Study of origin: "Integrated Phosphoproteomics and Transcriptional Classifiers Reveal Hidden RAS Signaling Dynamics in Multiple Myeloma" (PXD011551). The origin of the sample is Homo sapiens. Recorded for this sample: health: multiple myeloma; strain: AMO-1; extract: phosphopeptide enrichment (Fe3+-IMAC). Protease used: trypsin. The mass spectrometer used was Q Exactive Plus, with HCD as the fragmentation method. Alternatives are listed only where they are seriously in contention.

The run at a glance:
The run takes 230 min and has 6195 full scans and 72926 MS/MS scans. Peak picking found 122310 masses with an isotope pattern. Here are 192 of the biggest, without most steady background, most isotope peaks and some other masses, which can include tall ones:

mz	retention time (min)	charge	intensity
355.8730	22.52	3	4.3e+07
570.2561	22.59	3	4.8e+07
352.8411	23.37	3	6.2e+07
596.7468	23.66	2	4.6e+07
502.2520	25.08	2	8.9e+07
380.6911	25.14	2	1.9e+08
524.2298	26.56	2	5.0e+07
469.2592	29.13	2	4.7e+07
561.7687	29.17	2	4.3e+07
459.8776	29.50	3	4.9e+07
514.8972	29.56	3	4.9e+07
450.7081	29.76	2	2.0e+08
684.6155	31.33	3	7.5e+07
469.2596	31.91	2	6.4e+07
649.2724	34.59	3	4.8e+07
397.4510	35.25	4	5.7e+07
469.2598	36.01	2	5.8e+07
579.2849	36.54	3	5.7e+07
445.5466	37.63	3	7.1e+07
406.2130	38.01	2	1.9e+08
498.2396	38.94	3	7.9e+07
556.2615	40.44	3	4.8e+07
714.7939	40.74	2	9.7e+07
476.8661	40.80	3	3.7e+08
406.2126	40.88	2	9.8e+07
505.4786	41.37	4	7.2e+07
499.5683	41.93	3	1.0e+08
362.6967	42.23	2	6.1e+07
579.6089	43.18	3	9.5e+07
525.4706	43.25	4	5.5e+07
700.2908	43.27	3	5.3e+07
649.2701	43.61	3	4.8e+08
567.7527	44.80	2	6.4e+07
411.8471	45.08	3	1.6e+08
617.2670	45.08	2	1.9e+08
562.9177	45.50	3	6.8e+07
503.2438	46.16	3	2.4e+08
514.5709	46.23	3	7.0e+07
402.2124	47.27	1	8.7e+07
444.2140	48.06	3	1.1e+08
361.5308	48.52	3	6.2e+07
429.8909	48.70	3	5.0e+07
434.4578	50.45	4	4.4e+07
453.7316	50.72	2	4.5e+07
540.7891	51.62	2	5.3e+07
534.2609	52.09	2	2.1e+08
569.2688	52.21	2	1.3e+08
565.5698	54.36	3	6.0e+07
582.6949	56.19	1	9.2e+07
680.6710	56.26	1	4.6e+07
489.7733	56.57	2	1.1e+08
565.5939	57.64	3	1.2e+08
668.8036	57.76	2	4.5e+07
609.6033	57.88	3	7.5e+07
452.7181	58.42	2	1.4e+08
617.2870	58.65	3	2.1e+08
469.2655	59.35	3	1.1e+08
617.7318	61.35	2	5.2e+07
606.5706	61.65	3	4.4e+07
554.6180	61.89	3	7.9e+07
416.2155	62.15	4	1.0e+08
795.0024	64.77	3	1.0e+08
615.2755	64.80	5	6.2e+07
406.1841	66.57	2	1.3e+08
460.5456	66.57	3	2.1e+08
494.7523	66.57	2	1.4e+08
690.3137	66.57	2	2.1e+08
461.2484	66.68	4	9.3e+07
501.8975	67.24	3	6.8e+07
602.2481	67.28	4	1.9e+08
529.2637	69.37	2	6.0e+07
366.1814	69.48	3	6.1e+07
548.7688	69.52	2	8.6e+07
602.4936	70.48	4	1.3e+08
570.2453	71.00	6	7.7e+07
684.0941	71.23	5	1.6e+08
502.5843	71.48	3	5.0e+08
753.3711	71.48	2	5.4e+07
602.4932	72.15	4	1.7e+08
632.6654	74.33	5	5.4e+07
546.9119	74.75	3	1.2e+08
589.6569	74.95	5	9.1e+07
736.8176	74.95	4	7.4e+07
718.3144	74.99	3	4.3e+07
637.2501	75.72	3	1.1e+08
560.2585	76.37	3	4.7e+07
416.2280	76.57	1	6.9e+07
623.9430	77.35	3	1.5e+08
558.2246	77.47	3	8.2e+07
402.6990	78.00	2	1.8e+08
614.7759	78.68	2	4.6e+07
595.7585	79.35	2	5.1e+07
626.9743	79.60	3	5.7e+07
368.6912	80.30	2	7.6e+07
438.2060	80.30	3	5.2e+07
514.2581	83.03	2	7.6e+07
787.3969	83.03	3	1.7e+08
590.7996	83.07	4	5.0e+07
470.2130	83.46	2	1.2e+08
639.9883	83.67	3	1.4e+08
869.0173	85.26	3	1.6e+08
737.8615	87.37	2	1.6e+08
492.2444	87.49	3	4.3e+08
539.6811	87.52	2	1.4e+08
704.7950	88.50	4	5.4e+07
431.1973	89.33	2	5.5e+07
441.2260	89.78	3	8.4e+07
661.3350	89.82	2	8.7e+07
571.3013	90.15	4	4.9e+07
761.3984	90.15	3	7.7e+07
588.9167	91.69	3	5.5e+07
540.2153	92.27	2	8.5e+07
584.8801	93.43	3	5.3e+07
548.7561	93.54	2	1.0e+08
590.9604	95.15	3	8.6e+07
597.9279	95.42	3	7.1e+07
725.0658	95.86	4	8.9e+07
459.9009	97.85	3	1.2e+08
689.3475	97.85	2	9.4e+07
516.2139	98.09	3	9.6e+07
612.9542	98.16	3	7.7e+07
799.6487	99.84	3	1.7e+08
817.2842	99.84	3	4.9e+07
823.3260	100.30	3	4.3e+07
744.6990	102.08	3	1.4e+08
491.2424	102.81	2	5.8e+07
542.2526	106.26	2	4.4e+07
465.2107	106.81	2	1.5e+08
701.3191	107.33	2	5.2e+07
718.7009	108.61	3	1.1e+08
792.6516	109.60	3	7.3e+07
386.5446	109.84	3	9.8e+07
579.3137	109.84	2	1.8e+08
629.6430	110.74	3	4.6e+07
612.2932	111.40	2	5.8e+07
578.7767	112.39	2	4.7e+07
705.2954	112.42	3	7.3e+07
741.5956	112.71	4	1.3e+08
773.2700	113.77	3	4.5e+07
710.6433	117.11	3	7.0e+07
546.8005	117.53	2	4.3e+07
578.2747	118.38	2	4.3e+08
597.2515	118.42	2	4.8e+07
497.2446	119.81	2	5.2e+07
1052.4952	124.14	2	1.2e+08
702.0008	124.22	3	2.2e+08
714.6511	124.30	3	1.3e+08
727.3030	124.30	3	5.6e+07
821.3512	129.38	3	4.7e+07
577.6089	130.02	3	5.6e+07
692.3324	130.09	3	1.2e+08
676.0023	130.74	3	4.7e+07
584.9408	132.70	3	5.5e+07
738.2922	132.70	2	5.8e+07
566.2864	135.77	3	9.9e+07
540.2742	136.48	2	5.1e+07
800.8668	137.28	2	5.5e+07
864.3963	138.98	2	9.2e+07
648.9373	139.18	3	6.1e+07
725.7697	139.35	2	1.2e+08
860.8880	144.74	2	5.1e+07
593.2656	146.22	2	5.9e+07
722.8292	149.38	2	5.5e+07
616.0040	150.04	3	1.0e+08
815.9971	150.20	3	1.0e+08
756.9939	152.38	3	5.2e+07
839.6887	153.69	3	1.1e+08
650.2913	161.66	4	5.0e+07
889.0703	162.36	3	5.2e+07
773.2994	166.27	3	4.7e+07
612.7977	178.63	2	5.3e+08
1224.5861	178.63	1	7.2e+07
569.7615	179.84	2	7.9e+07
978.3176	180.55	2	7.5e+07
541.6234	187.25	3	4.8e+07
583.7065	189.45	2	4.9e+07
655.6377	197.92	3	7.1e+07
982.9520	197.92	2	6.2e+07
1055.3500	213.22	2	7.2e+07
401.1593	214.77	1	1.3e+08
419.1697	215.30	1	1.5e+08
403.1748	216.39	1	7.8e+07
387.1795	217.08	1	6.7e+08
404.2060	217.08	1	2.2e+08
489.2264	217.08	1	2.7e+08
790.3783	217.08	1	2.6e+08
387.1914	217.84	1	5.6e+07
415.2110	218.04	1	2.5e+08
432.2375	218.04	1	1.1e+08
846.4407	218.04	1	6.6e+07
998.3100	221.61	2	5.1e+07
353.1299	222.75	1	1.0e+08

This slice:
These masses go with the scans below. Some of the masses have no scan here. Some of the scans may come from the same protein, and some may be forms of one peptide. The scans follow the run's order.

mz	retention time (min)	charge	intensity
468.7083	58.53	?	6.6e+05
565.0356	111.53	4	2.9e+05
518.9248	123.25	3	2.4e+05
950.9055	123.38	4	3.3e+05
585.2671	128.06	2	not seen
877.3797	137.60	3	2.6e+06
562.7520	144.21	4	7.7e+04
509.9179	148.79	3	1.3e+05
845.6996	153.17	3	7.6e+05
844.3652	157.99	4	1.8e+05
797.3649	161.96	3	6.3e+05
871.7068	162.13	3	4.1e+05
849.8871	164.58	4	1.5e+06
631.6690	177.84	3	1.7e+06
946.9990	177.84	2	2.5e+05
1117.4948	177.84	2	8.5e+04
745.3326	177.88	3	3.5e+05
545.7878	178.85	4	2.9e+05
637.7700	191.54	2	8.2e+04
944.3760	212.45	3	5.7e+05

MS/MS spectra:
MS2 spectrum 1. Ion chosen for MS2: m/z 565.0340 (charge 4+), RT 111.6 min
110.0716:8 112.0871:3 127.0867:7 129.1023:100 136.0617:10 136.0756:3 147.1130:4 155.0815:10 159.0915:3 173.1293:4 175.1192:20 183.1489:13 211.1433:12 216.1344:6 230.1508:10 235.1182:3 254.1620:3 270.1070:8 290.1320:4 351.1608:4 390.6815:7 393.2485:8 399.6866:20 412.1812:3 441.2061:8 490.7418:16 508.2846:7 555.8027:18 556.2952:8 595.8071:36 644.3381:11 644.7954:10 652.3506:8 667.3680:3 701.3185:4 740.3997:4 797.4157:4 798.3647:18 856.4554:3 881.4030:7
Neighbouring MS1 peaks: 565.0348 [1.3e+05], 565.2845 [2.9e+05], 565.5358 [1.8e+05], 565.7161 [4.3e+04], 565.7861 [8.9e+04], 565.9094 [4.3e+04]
Match: TKGPDAASKLPLVT[+79.9663]PHTQC[+57.0215]R
Match confidence: high
Also possible: none
Ions assigned:
110.0716  immonium H
112.0871  immonium R-NH3
127.0867  int. GP-CO
155.0815  int. GP
175.1192  y1
183.1489  int. LP-CO
211.1433  int. LP
216.1344  int. SK
230.1508  b2
235.1182  int. PH
270.1070  int. GPD
351.1608  y5++
390.6815  y6-H2O++
399.6866  y6++
441.2061  y7-H3PO4++
490.7418  y8-H3PO4++
595.8071  y10-H3PO4++
644.7954  y10++
652.3506  y11-H3PO4++
701.3185  y5
798.3647  y6
856.4554  b9
881.4030  y7-H3PO4

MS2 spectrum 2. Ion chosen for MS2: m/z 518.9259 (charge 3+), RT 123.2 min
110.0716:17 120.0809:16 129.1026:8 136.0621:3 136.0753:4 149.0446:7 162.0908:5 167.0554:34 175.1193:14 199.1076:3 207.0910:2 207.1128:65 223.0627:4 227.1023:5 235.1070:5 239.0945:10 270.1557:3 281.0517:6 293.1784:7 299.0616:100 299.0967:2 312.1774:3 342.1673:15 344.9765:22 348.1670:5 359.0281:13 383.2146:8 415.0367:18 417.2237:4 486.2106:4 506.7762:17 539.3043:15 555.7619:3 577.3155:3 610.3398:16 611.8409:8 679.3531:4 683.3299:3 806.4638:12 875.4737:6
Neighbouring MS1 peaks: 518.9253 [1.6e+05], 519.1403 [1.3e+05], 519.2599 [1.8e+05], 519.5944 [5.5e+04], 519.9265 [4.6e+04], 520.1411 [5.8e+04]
Match: SFPLHS[+79.9663]PVAGVAHR
Match confidence: very high
Also possible: none
Ions assigned:
110.0716  immonium H
120.0809  immonium F
175.1193  y1
207.1128  a2
235.1070  b2
270.1557  y5++
312.1774  y2
383.2146  y3
506.7762  y10-H3PO4++
539.3043  y5
555.7619  y10++
610.3398  y6
611.8409  y12-H3PO4++
806.4638  y8
875.4737  y9-H3PO4

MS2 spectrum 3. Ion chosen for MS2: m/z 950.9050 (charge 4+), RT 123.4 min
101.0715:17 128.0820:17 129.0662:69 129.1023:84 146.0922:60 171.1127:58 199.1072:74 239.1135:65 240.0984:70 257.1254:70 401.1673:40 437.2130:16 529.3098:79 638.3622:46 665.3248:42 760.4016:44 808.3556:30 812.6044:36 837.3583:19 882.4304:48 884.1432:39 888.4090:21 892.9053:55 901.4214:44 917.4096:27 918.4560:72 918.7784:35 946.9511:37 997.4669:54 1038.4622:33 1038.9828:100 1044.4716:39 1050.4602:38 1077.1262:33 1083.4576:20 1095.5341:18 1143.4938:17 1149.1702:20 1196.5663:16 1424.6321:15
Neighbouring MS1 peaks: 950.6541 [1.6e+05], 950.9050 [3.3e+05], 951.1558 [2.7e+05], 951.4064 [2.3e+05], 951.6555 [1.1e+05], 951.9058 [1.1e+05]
Match: QQPT[+79.9663]PTSDSSSDSNLT[+79.9663]TEEDEDRPEVHKPISGR isolated at M+1
Match confidence: very low
Also possible: QQPT[+79.9663]PTSDS[+79.9663]SSDSNLTTEEDEDRPEVHKPISGR isolated at M+1 (very low); QQPT[+79.9663]PTSDSSSDSNLTT[+79.9663]EEDEDRPEVHKPISGR isolated at M+1 (very low); QQPT[+79.9663]PTSDSS[+79.9663]SDSNLTTEEDEDRPEVHKPISGR isolated at M+1 (very low)
Too few site-determining ions to place the modification firmly.
Ions assigned for the first candidate:
101.0715  a1
171.1127  int. PT-CO
199.1072  int. PT
239.1135  b2-H2O
240.0984  b2-NH3
257.1254  b2
401.1673  int. PTSD
437.2130  b4-H3PO4
529.3098  y5
638.3622  y11++
665.3248  y17+++
760.4016  y13++
837.3583  b8-H3PO4
882.4304  y15++
946.9511  y16++
997.4669  y17++
1038.9828  y18-H3PO4++
1095.5341  y19-H3PO4++
1424.6321  y25-NH3++

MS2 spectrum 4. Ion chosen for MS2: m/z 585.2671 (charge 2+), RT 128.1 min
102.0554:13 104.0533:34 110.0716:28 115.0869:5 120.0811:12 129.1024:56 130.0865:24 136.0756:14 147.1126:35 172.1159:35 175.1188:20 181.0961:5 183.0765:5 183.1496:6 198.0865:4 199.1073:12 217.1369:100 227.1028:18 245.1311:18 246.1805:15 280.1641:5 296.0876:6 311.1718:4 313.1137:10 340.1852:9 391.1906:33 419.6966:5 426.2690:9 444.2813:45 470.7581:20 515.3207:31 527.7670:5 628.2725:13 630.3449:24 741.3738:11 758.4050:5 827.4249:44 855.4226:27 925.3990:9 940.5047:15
Match: MLS[+79.9663]QDAPTVK
Match confidence: very high
Also possible: none
Ions assigned:
104.0533  immonium M
129.1024  y1-H2O
130.0865  y1-NH3
147.1126  y1
181.0961  int. PT-H2O
199.1073  int. PT
217.1369  a2
245.1311  b2
246.1805  y2
426.2690  y4-H2O
444.2813  y4
470.7581  y9-H3PO4++
515.3207  y5
628.2725  b6-H3PO4
630.3449  y6
741.3738  y7-NH3
758.4050  y7
827.4249  y8-H3PO4
925.3990  y8
940.5047  y9-H3PO4

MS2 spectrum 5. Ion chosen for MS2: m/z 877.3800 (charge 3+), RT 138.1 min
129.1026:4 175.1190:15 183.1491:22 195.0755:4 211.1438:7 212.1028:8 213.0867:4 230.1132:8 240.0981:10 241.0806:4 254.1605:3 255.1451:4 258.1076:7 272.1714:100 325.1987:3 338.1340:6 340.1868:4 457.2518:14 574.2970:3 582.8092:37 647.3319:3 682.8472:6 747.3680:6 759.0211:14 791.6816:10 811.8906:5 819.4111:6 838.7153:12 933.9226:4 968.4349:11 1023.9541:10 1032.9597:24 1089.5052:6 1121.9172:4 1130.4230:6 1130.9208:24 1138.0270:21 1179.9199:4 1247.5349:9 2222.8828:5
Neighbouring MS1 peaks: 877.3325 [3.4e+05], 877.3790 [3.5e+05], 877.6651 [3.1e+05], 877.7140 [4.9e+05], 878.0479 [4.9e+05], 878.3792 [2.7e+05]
Match: QEPIES[+79.9663]DEEEAEPPREVEPGQR
Match confidence: very high
Also possible: none
Ions assigned:
175.1190  y1
183.1491  int. PI-CO
211.1438  int. PI
230.1132  a2
240.0981  b2-H2O
241.0806  b2-NH3
254.1605  int. PR
258.1076  b2
338.1340  b3-NH3
340.1868  int. EPI
457.2518  y4
574.2970  y10-NH3++
582.8092  y10++
647.3319  y11++
682.8472  y12++
747.3680  y13++
791.6816  y20+++
811.8906  y14++
933.9226  y16++
968.4349  y17-H3PO4++
1032.9597  y18-H3PO4++
1089.5052  y19-H3PO4++
1138.0270  y20-H3PO4++

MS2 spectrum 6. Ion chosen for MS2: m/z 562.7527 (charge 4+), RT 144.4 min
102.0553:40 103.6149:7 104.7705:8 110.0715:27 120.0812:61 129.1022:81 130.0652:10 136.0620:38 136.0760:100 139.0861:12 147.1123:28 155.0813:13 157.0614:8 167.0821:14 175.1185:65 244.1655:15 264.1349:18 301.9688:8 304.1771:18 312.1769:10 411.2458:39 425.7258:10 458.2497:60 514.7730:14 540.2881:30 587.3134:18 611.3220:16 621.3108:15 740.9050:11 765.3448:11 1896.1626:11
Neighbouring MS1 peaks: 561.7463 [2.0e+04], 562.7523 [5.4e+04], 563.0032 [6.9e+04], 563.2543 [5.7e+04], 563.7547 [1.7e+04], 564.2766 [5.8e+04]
Match: RFPGYDSES[+79.9663]KEFNAEVHR
Match confidence: low
Also possible: RFPGYDS[+79.9663]ESKEFNAEVHR (low)
Too few site-determining ions to place the modification firmly.
Ions assigned for the first candidate:
102.0553  immonium E
110.0715  immonium H
120.0812  immonium F
136.0760  immonium Y
155.0813  int. PG
175.1185  y1
304.1771  b2
312.1769  y2
411.2458  y3
458.2497  b4
540.2881  y4
611.3220  y5
621.3108  b5
765.3448  y13-H3PO4++

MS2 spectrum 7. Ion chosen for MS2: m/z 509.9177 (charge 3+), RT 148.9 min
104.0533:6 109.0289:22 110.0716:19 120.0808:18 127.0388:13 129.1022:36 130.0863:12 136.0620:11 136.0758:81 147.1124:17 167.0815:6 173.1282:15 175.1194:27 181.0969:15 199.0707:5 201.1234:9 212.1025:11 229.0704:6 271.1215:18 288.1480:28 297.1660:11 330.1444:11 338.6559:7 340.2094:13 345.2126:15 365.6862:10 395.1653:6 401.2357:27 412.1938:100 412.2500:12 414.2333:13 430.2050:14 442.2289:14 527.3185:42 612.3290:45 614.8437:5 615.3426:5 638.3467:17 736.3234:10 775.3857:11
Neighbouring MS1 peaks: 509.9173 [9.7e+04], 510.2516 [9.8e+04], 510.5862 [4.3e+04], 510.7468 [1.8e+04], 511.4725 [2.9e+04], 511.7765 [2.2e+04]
Match: MRIPNYQLS[+79.9663]PTK
Match confidence: very high
Also possible: none
Ions assigned:
104.0533  immonium M
129.1022  y1-H2O
130.0863  y1-NH3
136.0758  immonium Y
147.1124  y1
201.1234  b3++
212.1025  int. PN
271.1215  b2-NH3
288.1480  b2
345.2126  y3
401.2357  b3
414.2333  y4-H3PO4
527.3185  y5-H3PO4
612.3290  b5
736.3234  y6-NH3
775.3857  b6

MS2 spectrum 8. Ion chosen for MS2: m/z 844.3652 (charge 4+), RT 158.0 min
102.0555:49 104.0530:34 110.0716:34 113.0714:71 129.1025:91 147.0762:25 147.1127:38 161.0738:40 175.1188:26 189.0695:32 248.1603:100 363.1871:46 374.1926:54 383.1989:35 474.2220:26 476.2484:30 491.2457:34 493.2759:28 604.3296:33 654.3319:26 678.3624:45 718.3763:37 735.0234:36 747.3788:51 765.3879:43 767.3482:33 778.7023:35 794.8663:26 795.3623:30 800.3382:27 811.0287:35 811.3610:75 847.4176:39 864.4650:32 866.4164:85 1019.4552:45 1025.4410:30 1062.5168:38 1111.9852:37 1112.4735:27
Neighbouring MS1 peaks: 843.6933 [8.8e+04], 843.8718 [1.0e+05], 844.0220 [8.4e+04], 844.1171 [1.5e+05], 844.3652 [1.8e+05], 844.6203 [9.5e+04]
Match: GMPPGLQGQSVSSGS[+79.9663]SEIKSDDEGDENLQDTK isolated at M+2
Match confidence: very low
Also possible: GMPPGLQGQSVSS[+79.9663]GSSEIKSDDEGDENLQDTK isolated at M+2 (very low); GMPPGLQGQSVS[+79.9663]SGSSEIKSDDEGDENLQDTK isolated at M+2 (very low); GMPPGLQGQSVSSGSS[+79.9663]EIKSDDEGDENLQDTK isolated at M+2 (very low)
Too few site-determining ions to place the modification firmly.
Ions assigned for the first candidate:
102.0555  immonium E
104.0530  immonium M
129.1025  y1-H2O
147.1127  y1
161.0738  a2
189.0695  b2
248.1603  y2
363.1871  y3
474.2220  y4-NH3
491.2457  y4
493.2759  int. PPGLQ
604.3296  y5
718.3763  y6
847.4176  y7
866.4164  b9
1019.4552  y9
1111.9852  y21-H3PO4++

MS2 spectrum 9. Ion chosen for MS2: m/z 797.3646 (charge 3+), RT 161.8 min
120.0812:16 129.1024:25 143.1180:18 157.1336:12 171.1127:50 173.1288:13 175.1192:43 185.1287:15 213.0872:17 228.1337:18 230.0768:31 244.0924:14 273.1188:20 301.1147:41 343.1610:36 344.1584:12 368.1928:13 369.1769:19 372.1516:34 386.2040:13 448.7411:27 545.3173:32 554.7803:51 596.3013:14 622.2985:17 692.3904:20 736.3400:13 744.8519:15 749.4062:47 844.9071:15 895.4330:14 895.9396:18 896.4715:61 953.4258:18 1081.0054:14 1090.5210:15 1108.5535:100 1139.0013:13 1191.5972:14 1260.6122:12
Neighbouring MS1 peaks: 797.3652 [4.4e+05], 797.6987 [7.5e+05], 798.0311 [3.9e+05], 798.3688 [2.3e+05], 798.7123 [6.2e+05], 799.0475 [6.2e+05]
Match: IGGDAATTVNNST[+79.9663]PDFGFGGQKR
Match confidence: high
Also possible: none
Ions assigned:
120.0812  immonium F
143.1180  a2
171.1127  b2
175.1192  y1
213.0872  int. PD
228.1337  b3
230.0768  int. GGD
244.0924  int. GDA
301.1147  int. GGDA
343.1610  b4
448.7411  y8++
545.3173  y5
554.7803  y10++
596.3013  y11-H3PO4++
692.3904  y6
749.4062  y7
896.4715  y8
953.4258  y17++
1108.5535  y10
1139.0013  y22++
1191.5972  y11-H3PO4

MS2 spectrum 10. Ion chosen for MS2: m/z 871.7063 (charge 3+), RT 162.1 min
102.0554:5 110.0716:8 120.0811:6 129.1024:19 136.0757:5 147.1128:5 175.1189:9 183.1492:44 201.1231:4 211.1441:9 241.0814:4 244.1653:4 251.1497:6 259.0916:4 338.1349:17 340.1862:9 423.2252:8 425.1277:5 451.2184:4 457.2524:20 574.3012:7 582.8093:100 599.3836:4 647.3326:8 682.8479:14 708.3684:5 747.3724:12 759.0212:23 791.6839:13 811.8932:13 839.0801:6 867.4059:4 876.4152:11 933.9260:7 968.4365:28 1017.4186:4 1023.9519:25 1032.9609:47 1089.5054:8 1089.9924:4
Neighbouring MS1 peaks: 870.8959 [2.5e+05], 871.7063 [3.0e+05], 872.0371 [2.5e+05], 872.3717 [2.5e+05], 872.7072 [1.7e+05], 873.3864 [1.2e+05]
Against scan 5, the neutral mass is about 17.02 Da lighter. The peaks in common include scan 5's y4, y10++, y11++, y12++, y13++, y14++, y16++ and y20+++. Moved by the same mass: scan 5's b2 to 241.0814.
Match: [-17.0265]-QEPIES[+79.9663]DEEEAEPPREVEPGQR
Match confidence: very high
Also possible: none
Ions assigned:
102.0554  immonium E
175.1189  y1
183.1492  int. PI-CO
211.1441  int. PI
241.0814  b2
259.0916  int. EE
338.1349  b3
340.1862  int. EPI
423.2252  a4
451.2184  b4
457.2524  y4
574.3012  y10-NH3++
582.8093  y10++
647.3326  y11++
682.8479  y12++
708.3684  int. PPREVE
747.3724  y13++
791.6839  y20+++
811.8932  y14++
867.4059  y15-H2O++
876.4152  y15++
933.9260  y16++
968.4365  y17-H3PO4++
1017.4186  y17++
1032.9609  y18-H3PO4++
1089.5054  y19-H3PO4++

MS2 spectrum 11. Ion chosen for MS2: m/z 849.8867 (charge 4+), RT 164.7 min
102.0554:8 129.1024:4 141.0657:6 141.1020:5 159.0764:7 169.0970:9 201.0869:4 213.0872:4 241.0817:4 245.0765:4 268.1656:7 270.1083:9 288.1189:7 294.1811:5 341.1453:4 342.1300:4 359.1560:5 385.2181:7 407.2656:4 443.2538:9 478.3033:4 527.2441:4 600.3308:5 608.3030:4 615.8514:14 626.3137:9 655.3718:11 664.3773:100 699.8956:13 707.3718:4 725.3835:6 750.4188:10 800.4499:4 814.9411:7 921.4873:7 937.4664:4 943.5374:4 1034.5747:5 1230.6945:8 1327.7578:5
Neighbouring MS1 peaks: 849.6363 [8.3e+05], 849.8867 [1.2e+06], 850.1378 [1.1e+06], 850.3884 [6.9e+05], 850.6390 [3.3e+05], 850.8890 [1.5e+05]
Match: unknown

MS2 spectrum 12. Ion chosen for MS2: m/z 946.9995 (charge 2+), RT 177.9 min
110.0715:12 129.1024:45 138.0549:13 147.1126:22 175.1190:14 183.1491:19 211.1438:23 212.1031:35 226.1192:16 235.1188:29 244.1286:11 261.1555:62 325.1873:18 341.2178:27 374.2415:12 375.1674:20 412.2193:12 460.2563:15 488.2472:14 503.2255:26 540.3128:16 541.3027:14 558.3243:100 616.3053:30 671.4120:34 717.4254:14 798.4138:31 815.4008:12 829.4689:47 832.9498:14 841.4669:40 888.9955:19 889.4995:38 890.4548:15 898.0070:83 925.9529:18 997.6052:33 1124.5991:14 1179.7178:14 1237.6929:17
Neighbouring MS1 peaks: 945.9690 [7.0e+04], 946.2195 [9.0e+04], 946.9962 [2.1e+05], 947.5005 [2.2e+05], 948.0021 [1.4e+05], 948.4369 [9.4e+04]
Match: IPNYQLS[+79.9663]PTKLPSINK
Match confidence: very high
Also possible: none
Ions assigned:
129.1024  y1-H2O
147.1126  y1
183.1491  a2
211.1438  b2
212.1031  int. PN
244.1286  y2-NH3
261.1555  y2
325.1873  b3
374.2415  y3
375.1674  int. PNY
412.2193  int. PSIN
460.2563  a4
488.2472  b4
503.2255  int. PNYQ
540.3128  y5-H2O
541.3027  y5-NH3
558.3243  y5
616.3053  b5
671.4120  y6
798.4138  b7-H3PO4
841.4669  y15-H3PO4++
890.4548  y15++
898.0070  precursor-H3PO4++
997.6052  y9
1124.5991  b10-H3PO4
1179.7178  y11-H3PO4
1237.6929  b11-H3PO4

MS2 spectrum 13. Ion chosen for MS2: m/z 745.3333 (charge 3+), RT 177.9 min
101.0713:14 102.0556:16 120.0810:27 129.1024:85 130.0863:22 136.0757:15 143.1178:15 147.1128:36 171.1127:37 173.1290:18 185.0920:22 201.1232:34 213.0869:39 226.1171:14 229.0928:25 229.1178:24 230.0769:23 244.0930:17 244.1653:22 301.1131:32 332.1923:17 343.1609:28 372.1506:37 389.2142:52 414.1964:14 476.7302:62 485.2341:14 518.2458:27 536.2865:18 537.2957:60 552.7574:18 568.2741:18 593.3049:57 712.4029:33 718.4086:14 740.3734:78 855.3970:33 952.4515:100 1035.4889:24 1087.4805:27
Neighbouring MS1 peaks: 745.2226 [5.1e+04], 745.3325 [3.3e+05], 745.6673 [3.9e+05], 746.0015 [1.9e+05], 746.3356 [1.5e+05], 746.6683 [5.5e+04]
Relative to scan 9, the neutral mass is about 156.09 Da lighter. The peaks in common include scan 9's b2 and b4. Shifted by that mass: scan 9's y5 to 389.2142 (y4 here), y6 to 536.2865 (y5 here), y7 to 593.3049 (y6 here), y8 to 740.3734 (y7 here), y10 to 952.4515 (y9 here).
Match: IGGDAATTVNNST[+79.9663]PDFGFGGQK
Match confidence: high
Also possible: IGGDAATTVNNS[+79.9663]TPDFGFGGQK (very low)
Too few site-determining ions to place the modification firmly.
Ions assigned for the first candidate:
101.0713  immonium Q
120.0810  immonium F
129.1024  y1-H2O
130.0863  y1-NH3
143.1178  a2
147.1128  y1
171.1127  b2
173.1290  int. TV-CO
185.0920  int. PD-CO
201.1232  int. TV
213.0869  int. PD
229.0928  int. NN
230.0769  int. GGD
244.0930  int. GDA
301.1131  int. GGDA
332.1923  y3
343.1609  b4
389.2142  y4
414.1964  b5
476.7302  y9++
485.2341  b6
518.2458  y10-H3PO4++
536.2865  y5
568.2741  b7-H2O
593.3049  y6
740.3734  y7
855.3970  y8
952.4515  y9
1035.4889  y10-H3PO4

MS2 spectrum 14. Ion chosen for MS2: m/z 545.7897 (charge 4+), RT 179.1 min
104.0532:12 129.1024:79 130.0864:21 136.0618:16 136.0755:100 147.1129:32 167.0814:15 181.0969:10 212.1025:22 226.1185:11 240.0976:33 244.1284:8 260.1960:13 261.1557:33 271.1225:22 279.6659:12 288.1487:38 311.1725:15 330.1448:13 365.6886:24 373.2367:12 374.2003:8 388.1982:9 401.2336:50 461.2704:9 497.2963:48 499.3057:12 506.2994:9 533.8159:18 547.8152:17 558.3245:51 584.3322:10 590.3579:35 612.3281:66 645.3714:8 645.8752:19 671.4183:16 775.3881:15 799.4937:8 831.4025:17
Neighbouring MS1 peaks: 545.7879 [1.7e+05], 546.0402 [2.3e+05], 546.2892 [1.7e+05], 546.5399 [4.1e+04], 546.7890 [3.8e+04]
Compared with scan 12, this peptide measures about 287.15 Da heavier. The peaks in common include that scan's y1, y2 and y5. Shifted by that mass: scan 12's b3 to 612.3281 (b5 here), b4 to 775.3881 (b6 here).
Match: MRIPNYQLS[+79.9663]PTKLPSINK
Match confidence: very high
Also possible: none
Ions assigned:
104.0532  immonium M
129.1024  y1-H2O
130.0864  y1-NH3
136.0755  immonium Y
147.1129  y1
212.1025  int. PN
244.1284  y2-NH3
261.1557  y2
271.1225  b2-NH3
279.6659  y5++
288.1487  b2
373.2367  a3
388.1982  b6++
401.2336  b3
461.2704  y4
499.3057  y9++
533.8159  y10-H3PO4++
558.3245  y5
584.3322  a5
590.3579  y11-H3PO4++
612.3281  b5
775.3881  b6

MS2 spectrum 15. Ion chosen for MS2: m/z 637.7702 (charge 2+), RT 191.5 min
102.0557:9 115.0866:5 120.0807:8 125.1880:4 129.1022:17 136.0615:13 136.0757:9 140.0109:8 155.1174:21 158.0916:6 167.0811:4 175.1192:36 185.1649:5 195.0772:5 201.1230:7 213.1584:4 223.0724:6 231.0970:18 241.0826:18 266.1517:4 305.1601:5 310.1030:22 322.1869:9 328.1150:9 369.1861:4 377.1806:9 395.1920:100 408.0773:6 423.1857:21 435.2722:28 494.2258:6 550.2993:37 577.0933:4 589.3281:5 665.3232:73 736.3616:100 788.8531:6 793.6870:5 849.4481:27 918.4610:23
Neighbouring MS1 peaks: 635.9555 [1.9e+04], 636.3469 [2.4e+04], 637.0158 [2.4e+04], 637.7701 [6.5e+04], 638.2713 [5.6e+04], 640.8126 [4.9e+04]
Match: EES[+79.9663]LADDLFR
Match confidence: very high
Also possible: none
Ions assigned:
102.0557  a1
120.0807  immonium F
158.0916  y1-NH3
175.1192  y1
231.0970  a2
241.0826  b2-H2O
305.1601  y2-NH3
322.1869  y2
328.1150  b3-H3PO4
408.0773  b3-H2O
435.2722  y3
550.2993  y4
665.3232  y5
736.3616  y6
849.4481  y7
918.4610  y8-H3PO4

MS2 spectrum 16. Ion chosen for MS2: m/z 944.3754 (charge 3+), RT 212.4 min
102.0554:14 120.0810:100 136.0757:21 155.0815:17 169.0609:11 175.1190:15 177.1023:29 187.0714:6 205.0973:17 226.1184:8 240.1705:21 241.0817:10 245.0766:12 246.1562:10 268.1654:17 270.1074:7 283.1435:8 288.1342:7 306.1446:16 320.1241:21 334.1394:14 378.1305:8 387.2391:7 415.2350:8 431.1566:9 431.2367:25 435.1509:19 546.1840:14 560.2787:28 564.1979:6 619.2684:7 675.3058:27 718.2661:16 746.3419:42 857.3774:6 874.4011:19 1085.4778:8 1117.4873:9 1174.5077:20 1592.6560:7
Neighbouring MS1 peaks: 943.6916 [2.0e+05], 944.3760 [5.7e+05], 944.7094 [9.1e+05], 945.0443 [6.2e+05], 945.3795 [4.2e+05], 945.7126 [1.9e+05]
Match: [+42.0106]-SGFDDPGIFYSDS[+79.9663]FGGDAQADEGQAR
Match confidence: low
Also possible: [+42.0106]-SGFDDPGIFYS[+79.9663]DSFGGDAQADEGQAR (low)
Too few site-determining ions to place the modification firmly.
Ions assigned for the first candidate:
102.0554  a1
120.0810  immonium F
136.0757  immonium Y
155.0815  int. PG
169.0609  b2-H2O
175.1190  y1
177.1023  int. GF-CO
187.0714  b2
205.0973  int. GF
245.0766  int. DE
246.1562  y2
268.1654  int. PGI
270.1074  int. DPG
306.1446  a3
320.1241  int. GFD
334.1394  b3
378.1305  int. FDD
415.2350  int. PGIF
431.1566  b4-H2O
431.2367  y4
435.1509  int. GFDD
546.1840  b5-H2O
560.2787  y5
564.1979  b5
675.3058  y6
718.2661  b7
746.3419  y7
857.3774  y8-NH3
874.4011  y8
1085.4778  y21-H3PO4++
1117.4873  y11
1174.5077  y12
1592.6560  y16-H3PO4

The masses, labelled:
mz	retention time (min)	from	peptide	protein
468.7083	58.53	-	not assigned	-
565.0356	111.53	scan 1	TKGPDAASKLPLVT[+79.9663]PHTQC[+57.0215]R	PSMC1
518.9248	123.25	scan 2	SFPLHS[+79.9663]PVAGVAHR	NEURL4
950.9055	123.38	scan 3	QQPT[+79.9663]PTSDSSSDSNLT[+79.9663]TEEDEDRPEVHKPISGR isolated at M+1 (only a guess)	LY9, if the peptide is right
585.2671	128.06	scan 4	MLS[+79.9663]QDAPTVK	NBN
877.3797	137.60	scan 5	QEPIES[+79.9663]DEEEAEPPREVEPGQR	HDAC4
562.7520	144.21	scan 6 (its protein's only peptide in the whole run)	RFPGYDSES[+79.9663]KEFNAEVHR (site uncertain)	RPL5 (rests on one peptide)
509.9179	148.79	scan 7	MRIPNYQLS[+79.9663]PTK	NBN
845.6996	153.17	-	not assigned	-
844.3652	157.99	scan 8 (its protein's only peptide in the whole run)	GMPPGLQGQSVSSGS[+79.9663]SEIKSDDEGDENLQDTK isolated at M+2 (only a guess)	TCF4, if the peptide is right (rests on one peptide)
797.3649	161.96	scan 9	IGGDAATTVNNST[+79.9663]PDFGFGGQKR	KHSRP
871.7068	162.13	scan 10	[-17.0265]-QEPIES[+79.9663]DEEEAEPPREVEPGQR	HDAC4
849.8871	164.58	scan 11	not assigned	-
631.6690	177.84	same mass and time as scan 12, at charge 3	IPNYQLS[+79.9663]PTKLPSINK	NBN
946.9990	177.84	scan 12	IPNYQLS[+79.9663]PTKLPSINK	NBN
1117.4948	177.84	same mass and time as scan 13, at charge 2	IGGDAATTVNNST[+79.9663]PDFGFGGQK (site uncertain)	KHSRP
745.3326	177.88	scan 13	IGGDAATTVNNST[+79.9663]PDFGFGGQK (site uncertain)	KHSRP
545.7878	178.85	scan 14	MRIPNYQLS[+79.9663]PTKLPSINK	NBN
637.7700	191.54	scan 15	EES[+79.9663]LADDLFR	NBN
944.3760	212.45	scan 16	[+42.0106]-SGFDDPGIFYSDS[+79.9663]FGGDAQADEGQAR (site uncertain)	MCM5

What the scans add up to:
- Scans 4, 7, 12, 14 and 15: 5 peptides of Nibrin (NBN, O60934). These scans cover residues 395-404, 424-441 and 736-745 of its 754 residues.
- Scans 9 and 13: 2 peptides of Far upstream element-binding protein 2 (KHSRP, Q92945). These scans cover residues 88-110 of its 711 residues.